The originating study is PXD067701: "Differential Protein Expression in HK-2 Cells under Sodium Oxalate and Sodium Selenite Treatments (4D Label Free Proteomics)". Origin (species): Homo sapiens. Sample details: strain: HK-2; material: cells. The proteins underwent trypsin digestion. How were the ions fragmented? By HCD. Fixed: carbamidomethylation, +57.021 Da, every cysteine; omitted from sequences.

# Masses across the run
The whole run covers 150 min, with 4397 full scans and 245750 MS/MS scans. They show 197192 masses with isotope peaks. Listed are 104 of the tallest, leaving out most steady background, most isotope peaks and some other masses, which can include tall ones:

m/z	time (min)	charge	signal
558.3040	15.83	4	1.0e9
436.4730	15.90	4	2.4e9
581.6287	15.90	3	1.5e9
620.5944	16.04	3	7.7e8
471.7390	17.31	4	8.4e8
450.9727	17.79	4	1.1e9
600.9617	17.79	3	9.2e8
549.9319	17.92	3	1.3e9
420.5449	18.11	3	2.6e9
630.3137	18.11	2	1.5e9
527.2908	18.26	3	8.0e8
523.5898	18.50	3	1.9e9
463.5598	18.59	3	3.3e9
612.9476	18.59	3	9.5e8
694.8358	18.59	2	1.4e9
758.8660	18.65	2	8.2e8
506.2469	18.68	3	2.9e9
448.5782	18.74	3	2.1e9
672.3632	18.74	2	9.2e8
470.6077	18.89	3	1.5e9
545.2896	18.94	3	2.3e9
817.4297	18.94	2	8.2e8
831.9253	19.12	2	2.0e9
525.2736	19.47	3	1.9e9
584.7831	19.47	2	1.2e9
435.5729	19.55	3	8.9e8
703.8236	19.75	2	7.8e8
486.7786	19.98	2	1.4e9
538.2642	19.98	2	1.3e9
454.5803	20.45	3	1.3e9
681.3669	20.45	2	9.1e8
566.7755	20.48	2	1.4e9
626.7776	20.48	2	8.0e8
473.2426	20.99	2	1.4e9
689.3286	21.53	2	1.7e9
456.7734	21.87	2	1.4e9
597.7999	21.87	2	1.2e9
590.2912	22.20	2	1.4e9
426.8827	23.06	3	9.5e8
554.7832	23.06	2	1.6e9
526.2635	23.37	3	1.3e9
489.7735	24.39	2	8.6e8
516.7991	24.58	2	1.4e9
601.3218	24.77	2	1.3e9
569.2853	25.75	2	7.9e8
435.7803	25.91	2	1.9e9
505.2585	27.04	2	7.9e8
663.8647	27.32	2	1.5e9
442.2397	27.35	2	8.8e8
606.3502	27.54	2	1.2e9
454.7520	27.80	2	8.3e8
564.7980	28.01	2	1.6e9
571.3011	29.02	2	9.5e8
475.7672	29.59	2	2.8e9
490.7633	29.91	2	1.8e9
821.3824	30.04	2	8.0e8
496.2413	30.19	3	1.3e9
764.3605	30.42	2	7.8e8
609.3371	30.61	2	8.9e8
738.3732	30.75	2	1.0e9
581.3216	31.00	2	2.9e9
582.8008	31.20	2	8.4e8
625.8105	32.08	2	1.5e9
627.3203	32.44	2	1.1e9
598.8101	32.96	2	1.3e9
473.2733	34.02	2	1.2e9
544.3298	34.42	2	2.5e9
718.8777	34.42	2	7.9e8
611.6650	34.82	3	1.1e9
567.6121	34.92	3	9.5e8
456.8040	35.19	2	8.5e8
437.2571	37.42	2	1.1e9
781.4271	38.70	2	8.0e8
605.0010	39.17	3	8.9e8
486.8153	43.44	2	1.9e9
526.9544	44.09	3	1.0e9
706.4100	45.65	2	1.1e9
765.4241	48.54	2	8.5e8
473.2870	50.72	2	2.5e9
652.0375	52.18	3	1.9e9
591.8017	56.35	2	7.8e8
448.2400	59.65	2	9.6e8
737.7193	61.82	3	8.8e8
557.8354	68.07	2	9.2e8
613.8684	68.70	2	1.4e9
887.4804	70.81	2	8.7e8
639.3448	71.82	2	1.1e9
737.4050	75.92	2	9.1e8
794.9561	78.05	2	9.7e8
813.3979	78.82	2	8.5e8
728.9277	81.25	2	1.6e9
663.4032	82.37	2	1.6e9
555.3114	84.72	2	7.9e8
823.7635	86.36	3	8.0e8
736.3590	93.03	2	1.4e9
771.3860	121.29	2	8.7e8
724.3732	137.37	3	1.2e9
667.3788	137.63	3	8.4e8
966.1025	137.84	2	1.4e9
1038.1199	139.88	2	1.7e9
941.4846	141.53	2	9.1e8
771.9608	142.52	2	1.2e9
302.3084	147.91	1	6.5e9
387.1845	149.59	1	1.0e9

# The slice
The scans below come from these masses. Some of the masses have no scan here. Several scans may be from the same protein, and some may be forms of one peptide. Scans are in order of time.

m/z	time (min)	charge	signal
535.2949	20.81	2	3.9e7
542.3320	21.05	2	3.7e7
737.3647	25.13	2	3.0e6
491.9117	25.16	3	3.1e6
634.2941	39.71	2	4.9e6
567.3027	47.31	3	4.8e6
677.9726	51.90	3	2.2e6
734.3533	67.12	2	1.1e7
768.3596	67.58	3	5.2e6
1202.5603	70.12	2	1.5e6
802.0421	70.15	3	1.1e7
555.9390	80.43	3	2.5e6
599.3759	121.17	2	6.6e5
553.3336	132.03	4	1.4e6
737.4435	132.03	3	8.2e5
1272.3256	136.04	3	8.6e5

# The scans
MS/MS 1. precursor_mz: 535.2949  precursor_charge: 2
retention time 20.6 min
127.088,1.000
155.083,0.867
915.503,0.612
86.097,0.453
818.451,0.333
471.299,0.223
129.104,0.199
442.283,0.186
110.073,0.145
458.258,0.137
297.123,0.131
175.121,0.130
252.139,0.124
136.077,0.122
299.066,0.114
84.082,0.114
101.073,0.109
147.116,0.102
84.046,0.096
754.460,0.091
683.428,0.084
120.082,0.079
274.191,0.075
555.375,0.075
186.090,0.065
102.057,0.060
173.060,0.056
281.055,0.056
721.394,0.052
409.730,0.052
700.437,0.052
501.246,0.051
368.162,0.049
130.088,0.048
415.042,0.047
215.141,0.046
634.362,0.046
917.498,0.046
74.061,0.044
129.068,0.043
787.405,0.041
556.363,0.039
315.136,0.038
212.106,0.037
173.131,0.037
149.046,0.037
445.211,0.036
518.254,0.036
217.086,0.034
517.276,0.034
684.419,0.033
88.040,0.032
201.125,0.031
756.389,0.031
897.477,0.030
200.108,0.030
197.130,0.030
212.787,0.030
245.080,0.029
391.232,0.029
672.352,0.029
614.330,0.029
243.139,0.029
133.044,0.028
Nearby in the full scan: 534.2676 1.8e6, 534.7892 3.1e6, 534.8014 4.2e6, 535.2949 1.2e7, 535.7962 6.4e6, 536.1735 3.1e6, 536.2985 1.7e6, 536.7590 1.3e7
Plausible peptides:
* GPPPSYPNLK [99%]
Source protein: Splicing factor 3B subunit 2 (SF3B2, Q13435)
What each peak is:
a2 127.09
b2 155.08
y8 915.50
immonium L/I 86.10
y7 818.45
y4 471.30
y1-H2O 129.10
y8(2+) 458.26
b3 252.14
immonium Y 136.08
immonium K-NH3 84.08
y1 147.12
y6 721.39
y7(2+) 409.73
y1-NH3 130.09
y5 634.36
int PN 212.11
int PPSY 445.21
y8-H2O 897.48

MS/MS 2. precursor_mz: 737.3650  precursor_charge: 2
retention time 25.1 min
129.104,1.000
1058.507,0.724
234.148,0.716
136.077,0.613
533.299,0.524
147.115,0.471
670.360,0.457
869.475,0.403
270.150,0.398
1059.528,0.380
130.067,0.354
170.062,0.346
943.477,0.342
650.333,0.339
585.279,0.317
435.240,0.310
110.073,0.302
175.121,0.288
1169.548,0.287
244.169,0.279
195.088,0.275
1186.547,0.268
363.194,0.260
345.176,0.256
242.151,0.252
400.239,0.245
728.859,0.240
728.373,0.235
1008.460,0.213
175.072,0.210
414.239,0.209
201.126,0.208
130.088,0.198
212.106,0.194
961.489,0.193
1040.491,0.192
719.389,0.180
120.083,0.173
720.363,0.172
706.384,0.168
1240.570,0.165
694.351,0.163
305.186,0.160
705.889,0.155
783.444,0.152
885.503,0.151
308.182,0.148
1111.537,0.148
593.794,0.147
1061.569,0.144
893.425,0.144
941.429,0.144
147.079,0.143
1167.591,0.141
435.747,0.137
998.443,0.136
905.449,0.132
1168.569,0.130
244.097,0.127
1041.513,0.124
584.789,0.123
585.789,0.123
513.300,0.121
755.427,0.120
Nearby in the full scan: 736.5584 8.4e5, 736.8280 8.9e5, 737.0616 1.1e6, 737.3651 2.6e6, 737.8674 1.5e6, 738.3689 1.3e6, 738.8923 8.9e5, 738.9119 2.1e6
Plausible peptides:
* SSLQDCLHGIESK [99%]
Source protein: Cleavage and polyadenylation specificity factor subunit 6 (CPSF6, Q16630)
What each peak is:
y1-H2O 129.10
y9 1058.51
y2 234.15
y5 533.30
y1 147.12
y6 670.36
b3-H2O 270.15
y8 943.48
y11(2+) 650.33
y10-NH3(2+) 585.28
immonium H 110.07
y10-NH3 1169.55
y10 1186.55
y3 363.19
y3-H2O 345.18
int LQ 242.15
prec-NH3(2+) 728.86
b2 175.07
int SL 201.13
y1-NH3 130.09
y9-H2O 1040.49
b11 1240.57
y7 783.44
b10 1111.54
y10(2+) 593.79
b8 941.43
a2 147.08
b9 998.44
y10-H2O 1168.57
int QD 244.10
y10-H2O(2+) 584.79

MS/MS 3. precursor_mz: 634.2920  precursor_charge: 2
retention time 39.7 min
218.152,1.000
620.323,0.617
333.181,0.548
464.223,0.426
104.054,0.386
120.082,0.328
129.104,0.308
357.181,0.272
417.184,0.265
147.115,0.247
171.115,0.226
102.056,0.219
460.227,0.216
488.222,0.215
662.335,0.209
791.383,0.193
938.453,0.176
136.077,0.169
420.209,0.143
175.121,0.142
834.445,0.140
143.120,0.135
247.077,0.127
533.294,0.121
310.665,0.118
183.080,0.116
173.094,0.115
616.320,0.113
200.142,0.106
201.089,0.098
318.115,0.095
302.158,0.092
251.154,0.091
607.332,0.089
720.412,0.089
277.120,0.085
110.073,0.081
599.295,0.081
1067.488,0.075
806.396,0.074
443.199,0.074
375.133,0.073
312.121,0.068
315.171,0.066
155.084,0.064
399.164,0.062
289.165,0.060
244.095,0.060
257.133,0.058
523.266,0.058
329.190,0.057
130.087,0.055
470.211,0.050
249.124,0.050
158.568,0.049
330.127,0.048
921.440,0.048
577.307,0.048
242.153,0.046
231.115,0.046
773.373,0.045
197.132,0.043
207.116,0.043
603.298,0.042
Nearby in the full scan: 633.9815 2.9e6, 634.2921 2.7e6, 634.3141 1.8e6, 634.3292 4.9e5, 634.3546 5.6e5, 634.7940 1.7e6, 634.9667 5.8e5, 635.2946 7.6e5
Plausible peptides:
* EAEFEEIMNR [99%]
Source protein: Cleavage and polyadenylation specificity factor subunit 6 (CPSF6, Q16630)
What each peak is:
immonium M 104.05
immonium F 120.08
a1 102.06
int EIMN 488.22
y5 662.34
y6 791.38
y7 938.45
y3 420.21
y1 175.12
y4 533.29
b2-H2O 183.08
a2 173.09
b2 201.09
y8 1067.49
b3-H2O 312.12
y2 289.17
b3 330.13
y7-NH3 921.44
y6-H2O 773.37

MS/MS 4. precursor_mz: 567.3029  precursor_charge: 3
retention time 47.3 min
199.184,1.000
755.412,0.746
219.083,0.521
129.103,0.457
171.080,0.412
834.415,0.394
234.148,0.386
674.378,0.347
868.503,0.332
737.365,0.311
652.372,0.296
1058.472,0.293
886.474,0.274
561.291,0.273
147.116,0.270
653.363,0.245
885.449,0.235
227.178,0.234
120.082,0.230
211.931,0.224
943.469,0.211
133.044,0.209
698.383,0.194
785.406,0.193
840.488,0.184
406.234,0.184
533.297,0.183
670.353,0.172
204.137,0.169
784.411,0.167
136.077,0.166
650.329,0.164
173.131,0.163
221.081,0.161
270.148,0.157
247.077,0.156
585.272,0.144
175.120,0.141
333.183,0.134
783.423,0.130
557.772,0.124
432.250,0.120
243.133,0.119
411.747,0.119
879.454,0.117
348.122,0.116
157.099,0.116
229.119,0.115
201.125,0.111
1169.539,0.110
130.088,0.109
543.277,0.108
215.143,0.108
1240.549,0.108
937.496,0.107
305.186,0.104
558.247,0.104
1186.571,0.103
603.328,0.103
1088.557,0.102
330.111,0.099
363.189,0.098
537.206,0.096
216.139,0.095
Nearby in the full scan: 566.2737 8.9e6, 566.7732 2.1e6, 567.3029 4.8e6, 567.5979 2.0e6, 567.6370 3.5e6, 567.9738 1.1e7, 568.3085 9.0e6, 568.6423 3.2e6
Compared with scan 2, this peptide measures about 226.17 Da heavier. The peaks in common include that scan's y1, y2, y3, y5, y6, y8, y10 and y11(2+).
Plausible peptides:
* LISSLQDCLHGIESK [99%]
Source protein: Cleavage and polyadenylation specificity factor subunit 6 (CPSF6, Q16630)
What each peak is:
a2 199.18
y1-H2O 129.10
y2 234.15
y13(2+) 737.37
prec-H2O(3+) 561.29
y1 147.12
b2 227.18
y8 943.47
immonium C(cam) 133.04
y5 533.30
y6 670.35
y11(2+) 650.33
y10-NH3(2+) 585.27
y7 783.42
y10-NH3 1169.54
y1-NH3 130.09
y10 1186.57
y3 363.19
y2-H2O 216.14

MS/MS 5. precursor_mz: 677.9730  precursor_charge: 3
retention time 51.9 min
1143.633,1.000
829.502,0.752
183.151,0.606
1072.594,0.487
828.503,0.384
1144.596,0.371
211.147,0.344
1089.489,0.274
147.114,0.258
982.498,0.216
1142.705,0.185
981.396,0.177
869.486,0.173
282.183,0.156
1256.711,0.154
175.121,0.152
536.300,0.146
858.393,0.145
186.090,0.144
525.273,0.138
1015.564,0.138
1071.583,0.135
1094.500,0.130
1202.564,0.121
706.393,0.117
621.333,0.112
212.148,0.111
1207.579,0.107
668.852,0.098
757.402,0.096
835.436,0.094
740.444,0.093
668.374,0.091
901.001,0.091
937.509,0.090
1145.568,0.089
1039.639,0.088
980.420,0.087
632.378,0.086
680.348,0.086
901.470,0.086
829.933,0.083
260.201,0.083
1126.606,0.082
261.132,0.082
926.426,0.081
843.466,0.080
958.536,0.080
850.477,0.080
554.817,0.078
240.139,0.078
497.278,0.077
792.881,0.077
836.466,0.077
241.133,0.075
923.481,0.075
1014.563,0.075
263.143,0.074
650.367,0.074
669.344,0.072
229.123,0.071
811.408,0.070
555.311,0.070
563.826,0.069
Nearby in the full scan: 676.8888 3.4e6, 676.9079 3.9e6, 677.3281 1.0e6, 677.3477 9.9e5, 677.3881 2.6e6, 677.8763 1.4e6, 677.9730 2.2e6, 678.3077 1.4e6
Plausible peptides:
* GGAMMGSTHIYDMSTVMSR [90%]
Source protein: Splicing factor 3B subunit 2 (SF3B2, Q13435)
What each peak is:
y9 1089.49
y1 175.12
y15(2+) 858.39
b3 186.09
y10 1202.56
y6 680.35
y8 926.43

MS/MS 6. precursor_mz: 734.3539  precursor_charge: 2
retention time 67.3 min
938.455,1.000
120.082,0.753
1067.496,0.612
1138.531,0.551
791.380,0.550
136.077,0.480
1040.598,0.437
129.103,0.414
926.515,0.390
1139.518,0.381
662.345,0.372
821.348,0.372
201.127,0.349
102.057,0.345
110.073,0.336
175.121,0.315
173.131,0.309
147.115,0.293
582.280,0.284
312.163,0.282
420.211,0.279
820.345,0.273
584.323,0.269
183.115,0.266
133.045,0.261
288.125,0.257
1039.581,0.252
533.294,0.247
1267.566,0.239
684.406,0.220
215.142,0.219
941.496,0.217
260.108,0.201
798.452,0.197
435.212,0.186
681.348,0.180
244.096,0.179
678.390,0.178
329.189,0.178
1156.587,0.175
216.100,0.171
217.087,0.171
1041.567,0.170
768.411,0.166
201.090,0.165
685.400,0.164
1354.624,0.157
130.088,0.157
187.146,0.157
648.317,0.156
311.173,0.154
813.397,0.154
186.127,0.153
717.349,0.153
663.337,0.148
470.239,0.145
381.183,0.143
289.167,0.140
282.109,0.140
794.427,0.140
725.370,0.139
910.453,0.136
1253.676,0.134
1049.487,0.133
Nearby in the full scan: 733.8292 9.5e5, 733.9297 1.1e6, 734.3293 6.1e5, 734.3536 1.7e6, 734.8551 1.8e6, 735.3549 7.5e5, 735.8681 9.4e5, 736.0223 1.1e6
Compared with scan 3, the neutral mass is about 200.12 Da heavier. Shared peaks include scan 3's y1, y2, y3, y4, y5, y6, y7 and y8.
Plausible peptides:
* LSEAEFEEIMNR [99%]
Source protein: Cleavage and polyadenylation specificity factor subunit 6 (CPSF6, Q16630)
What each peak is:
y7 938.46
immonium F 120.08
y8 1067.50
y9 1138.53
y6 791.38
y5 662.35
b2 201.13
immonium E 102.06
y1 175.12
a2 173.13
b3-H2O 312.16
y3 420.21
b2-H2O 183.12
int SEA 288.13
y4 533.29
y10 1267.57
y11 1354.62
y2 289.17
y8-H2O 1049.49

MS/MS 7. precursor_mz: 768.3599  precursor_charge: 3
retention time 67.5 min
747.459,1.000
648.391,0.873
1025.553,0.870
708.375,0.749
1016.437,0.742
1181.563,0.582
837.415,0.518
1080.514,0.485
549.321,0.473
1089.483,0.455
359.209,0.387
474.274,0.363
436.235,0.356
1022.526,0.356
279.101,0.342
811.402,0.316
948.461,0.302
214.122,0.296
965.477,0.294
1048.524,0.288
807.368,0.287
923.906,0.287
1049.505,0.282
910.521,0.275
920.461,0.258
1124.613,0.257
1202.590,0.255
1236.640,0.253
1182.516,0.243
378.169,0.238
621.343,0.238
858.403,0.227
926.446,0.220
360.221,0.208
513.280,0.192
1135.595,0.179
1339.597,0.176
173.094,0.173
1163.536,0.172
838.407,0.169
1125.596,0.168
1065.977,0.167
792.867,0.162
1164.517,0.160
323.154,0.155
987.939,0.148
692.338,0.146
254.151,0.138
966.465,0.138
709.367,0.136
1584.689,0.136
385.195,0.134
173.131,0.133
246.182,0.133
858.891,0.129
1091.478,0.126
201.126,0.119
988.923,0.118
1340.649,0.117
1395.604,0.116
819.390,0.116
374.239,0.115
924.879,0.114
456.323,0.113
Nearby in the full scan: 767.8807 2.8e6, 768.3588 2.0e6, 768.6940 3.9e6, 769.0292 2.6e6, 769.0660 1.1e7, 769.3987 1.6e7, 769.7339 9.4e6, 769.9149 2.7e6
Plausible peptides:
* ATVGGAMMGSTHIYDMSTVMSR [85%]
* anything else [15%]
Source protein: Splicing factor 3B subunit 2 (SF3B2, Q13435)
What each peak is:
y19(2+) 1016.44
y9 1089.48
y16(2+) 923.91
y11 1339.60
b2 173.09
y20(2+) 1065.98
y14(2+) 792.87
y18(2+) 987.94
b3-H2O 254.15
y14 1584.69

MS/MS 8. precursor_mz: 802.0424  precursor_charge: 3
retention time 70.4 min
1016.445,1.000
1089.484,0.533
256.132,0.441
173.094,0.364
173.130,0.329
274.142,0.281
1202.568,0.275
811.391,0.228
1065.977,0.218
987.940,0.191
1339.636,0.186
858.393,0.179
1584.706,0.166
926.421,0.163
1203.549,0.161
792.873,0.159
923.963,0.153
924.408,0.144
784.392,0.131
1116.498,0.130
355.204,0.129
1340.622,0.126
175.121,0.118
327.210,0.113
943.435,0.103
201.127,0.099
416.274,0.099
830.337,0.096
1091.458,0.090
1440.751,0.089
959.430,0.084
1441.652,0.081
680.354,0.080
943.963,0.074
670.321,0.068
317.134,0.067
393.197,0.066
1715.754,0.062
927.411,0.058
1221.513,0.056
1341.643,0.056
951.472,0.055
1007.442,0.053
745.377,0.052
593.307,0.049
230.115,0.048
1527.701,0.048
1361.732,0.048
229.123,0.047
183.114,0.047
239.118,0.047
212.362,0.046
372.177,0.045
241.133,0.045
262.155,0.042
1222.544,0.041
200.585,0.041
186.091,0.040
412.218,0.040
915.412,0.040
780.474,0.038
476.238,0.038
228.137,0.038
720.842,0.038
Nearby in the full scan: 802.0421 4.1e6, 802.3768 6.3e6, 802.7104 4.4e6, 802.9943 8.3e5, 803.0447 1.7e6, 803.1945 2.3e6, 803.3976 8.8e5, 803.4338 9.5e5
Compared with scan 7, this peptide measures about 101.05 Da heavier. The peaks in common include that scan's y9, y14, y14(2+), y18(2+), y19(2+) and y20(2+). Moved by the same mass: that scan's b2 to 274.14 (b3 here).
Plausible peptides:
* TATVGGAMMGSTHIYDMSTVMSR [99%]
Source protein: Splicing factor 3B subunit 2 (SF3B2, Q13435)
What each peak is:
y19(2+) 1016.45
y9 1089.48
b3-H2O 256.13
b2 173.09
int TV-CO 173.13
b3 274.14
y10 1202.57
y7 811.39
y20(2+) 1065.98
y18(2+) 987.94
y11 1339.64
y15(2+) 858.39
y14 1584.71
y8 926.42
y14(2+) 792.87
y21(2+) 1116.50
b4-H2O 355.20
y1 175.12
int TV 201.13
y17(2+) 959.43
y6 680.35
y11(2+) 670.32
int GGAM 317.13
y3 393.20
y15 1715.75
y19-H2O(2+) 1007.44
y5 593.31
y13 1527.70
int TV-H2O 183.11
int TH 239.12
y2 262.16
int GGA 186.09
b5-H2O 412.22
y16-NH3(2+) 915.41
y12(2+) 720.84

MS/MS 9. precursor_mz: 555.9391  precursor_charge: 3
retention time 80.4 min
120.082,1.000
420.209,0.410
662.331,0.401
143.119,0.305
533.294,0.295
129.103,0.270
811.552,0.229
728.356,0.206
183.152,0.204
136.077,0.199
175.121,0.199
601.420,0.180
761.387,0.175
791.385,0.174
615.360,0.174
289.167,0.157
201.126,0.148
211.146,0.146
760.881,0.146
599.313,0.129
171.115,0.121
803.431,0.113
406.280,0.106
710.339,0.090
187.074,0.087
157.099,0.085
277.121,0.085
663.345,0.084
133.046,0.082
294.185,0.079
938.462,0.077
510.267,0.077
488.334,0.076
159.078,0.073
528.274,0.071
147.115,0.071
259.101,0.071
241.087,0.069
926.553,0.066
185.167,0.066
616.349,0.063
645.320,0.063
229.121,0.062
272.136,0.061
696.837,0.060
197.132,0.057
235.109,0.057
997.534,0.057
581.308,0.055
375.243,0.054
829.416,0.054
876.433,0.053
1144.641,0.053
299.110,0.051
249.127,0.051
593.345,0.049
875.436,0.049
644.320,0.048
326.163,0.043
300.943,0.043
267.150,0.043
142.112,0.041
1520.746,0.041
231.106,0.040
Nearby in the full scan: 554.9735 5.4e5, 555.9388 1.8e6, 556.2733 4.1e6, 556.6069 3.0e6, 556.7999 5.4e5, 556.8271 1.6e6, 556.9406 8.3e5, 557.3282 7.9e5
Against scan 6, the neutral mass is about 198.10 Da heavier. The peaks in common include that scan's y1, y2, y3, y4, y5, y6 and y7.
Plausible peptides:
* TPLSEAEFEEIMNR [99%]
Source protein: Cleavage and polyadenylation specificity factor subunit 6 (CPSF6, Q16630)
What each peak is:
immonium F 120.08
y3 420.21
y5 662.33
y4 533.29
b7 728.36
int PL-CO 183.15
y1 175.12
y6 791.39
y2 289.17
int LS 201.13
int PL 211.15
b6 599.31
a2 171.12
b7-H2O 710.34
int EF 277.12
b3-H2O 294.19
y7 938.46
b5-H2O 510.27
b5 528.27
y5-NH3 645.32
y2-NH3 272.14
b6-H2O 581.31
b8 iso1 876.43
int EF-CO 249.13
b8 875.44
y5-H2O 644.32
y4(2+) 267.15

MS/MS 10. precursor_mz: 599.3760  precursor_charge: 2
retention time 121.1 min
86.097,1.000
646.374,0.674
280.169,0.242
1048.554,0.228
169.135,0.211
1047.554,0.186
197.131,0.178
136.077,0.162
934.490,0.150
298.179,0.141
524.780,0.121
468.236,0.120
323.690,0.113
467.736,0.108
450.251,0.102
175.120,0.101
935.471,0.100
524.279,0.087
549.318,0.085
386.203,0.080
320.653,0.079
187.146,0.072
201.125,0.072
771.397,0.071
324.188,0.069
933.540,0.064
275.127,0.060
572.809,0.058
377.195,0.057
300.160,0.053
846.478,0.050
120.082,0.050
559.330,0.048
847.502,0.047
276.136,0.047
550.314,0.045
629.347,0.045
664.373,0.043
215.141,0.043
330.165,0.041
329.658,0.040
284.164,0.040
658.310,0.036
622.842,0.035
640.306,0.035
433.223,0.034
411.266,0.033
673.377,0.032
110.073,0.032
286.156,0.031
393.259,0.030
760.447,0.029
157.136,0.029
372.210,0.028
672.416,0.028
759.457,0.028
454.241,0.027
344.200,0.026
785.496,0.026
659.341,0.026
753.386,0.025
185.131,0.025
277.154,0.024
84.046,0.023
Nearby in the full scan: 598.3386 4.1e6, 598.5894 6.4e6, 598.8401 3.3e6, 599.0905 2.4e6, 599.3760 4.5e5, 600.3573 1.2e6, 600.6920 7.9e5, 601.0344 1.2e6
Plausible peptides:
* IADIILPMLAK [30%]
* anything else [70%]
Source protein: Huntingtin (HTT, P42858), if the peptide is right
What each peak is:
immonium L/I 86.10
y5(2+) 280.17
y2-NH3 201.13
b3 300.16
y5 559.33
y7(2+) 393.26
a2 157.14
y6 672.42
y7 785.50
b2 185.13

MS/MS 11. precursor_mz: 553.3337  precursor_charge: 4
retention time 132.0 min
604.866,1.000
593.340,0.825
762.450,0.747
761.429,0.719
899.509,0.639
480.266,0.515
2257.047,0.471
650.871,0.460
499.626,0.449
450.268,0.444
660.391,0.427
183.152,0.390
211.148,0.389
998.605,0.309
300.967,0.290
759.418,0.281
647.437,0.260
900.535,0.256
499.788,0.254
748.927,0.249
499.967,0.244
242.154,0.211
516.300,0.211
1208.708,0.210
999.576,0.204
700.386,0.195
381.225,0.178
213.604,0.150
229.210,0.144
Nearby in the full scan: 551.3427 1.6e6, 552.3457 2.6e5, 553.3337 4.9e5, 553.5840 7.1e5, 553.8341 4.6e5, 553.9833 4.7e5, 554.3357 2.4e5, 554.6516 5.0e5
Plausible peptides:
* AVTHAIPALQPIVHDLFVLR [90%]
Source protein: Huntingtin (HTT, P42858)
What each peak is:
y10(2+) 604.87
b6 593.34
y6 762.45
b8 761.43
y7 899.51
y8(2+) 499.79
y10 1208.71
b8(2+) 381.23

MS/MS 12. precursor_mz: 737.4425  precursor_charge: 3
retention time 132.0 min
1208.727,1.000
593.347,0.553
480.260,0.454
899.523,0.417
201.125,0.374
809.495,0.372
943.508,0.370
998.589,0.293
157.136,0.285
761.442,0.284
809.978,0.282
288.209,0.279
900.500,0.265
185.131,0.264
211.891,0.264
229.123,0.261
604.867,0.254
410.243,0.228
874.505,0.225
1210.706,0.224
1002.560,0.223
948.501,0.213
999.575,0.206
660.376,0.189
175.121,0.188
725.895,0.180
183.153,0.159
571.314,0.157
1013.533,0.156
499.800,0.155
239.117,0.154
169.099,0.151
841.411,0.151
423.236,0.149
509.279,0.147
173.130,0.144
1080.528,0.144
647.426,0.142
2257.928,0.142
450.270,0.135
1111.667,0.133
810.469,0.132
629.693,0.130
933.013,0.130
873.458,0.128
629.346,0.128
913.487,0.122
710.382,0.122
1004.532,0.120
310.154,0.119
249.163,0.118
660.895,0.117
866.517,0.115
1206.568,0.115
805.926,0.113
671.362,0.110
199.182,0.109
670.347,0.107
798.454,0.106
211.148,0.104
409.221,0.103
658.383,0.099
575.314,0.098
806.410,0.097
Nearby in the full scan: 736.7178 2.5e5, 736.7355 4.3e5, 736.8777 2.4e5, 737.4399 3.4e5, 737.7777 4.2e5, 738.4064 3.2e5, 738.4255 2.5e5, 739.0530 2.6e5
Same neutral mass as scan 11, at another charge and at about the same time. The peaks in common include scan 11's b6, b8, y7, y8(2+), y10 and y10(2+).
Plausible peptides:
* AVTHAIPALQPIVHDLFVLR [99%]
Source protein: Huntingtin (HTT, P42858)
What each peak is:
y10 1208.73
b6 593.35
b5 480.26
y7 899.52
y14(2+) 809.50
y8 998.59
b8 761.44
y2 288.21
y10(2+) 604.87
int PALQ 410.24
b9 874.51
b10 1002.56
y11-NH3(2+) 660.38
y1 175.12
y8(2+) 499.80
int THAI 423.24
y5 647.43
y7(2+) 450.27
y9 1111.67
int THA 310.15
b4 409.22

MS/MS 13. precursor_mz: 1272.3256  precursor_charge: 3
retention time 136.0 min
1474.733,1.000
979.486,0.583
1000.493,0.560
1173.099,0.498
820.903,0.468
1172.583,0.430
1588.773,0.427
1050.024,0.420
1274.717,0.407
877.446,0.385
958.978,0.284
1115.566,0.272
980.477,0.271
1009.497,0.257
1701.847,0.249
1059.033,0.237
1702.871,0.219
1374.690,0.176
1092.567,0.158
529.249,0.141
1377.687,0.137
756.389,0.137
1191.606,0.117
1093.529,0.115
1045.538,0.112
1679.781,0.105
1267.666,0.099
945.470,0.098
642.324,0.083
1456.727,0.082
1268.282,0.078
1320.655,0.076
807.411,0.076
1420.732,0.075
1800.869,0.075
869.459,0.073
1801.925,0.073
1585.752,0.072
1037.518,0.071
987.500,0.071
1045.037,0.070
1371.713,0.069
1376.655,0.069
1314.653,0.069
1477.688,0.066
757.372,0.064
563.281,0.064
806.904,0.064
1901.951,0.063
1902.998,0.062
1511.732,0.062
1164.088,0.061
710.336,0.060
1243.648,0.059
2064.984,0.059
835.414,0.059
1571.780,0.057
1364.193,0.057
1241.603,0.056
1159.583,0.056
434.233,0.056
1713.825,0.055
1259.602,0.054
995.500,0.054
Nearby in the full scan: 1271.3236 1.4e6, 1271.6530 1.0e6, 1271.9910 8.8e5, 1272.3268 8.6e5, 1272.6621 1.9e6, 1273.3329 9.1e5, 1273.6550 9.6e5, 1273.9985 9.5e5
Plausible peptides: not identified

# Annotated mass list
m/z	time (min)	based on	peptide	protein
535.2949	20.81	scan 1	GPPPSYPNLK	SF3B2
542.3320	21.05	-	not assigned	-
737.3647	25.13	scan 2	SSLQDCLHGIESK	CPSF6
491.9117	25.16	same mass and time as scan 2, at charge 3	SSLQDCLHGIESK	CPSF6
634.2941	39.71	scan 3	EAEFEEIMNR	CPSF6
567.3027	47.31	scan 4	LISSLQDCLHGIESK	CPSF6
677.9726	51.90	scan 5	GGAMMGSTHIYDMSTVMSR	SF3B2
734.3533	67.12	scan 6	LSEAEFEEIMNR	CPSF6
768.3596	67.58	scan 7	ATVGGAMMGSTHIYDMSTVMSR	SF3B2
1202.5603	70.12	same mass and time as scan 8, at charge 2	TATVGGAMMGSTHIYDMSTVMSR	SF3B2
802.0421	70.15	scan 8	TATVGGAMMGSTHIYDMSTVMSR	SF3B2
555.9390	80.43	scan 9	TPLSEAEFEEIMNR	CPSF6
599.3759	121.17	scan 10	IADIILPMLAK (only a guess)	HTT, if the peptide is right
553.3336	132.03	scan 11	AVTHAIPALQPIVHDLFVLR	HTT
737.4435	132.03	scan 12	AVTHAIPALQPIVHDLFVLR	HTT
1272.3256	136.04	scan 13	not assigned	-

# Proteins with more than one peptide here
- Scans 1, 5, 7 and 8: 4 peptides of Splicing factor 3B subunit 2 (SF3B2, Q13435). These scans cover residues 640-649 and 792-814 of its 895 residues.
- Scans 2, 3, 4, 6 and 9: 5 peptides of Cleavage and polyadenylation specificity factor subunit 6 (CPSF6, Q16630). These scans cover residues 407-420 and 469-483 of its 551 residues.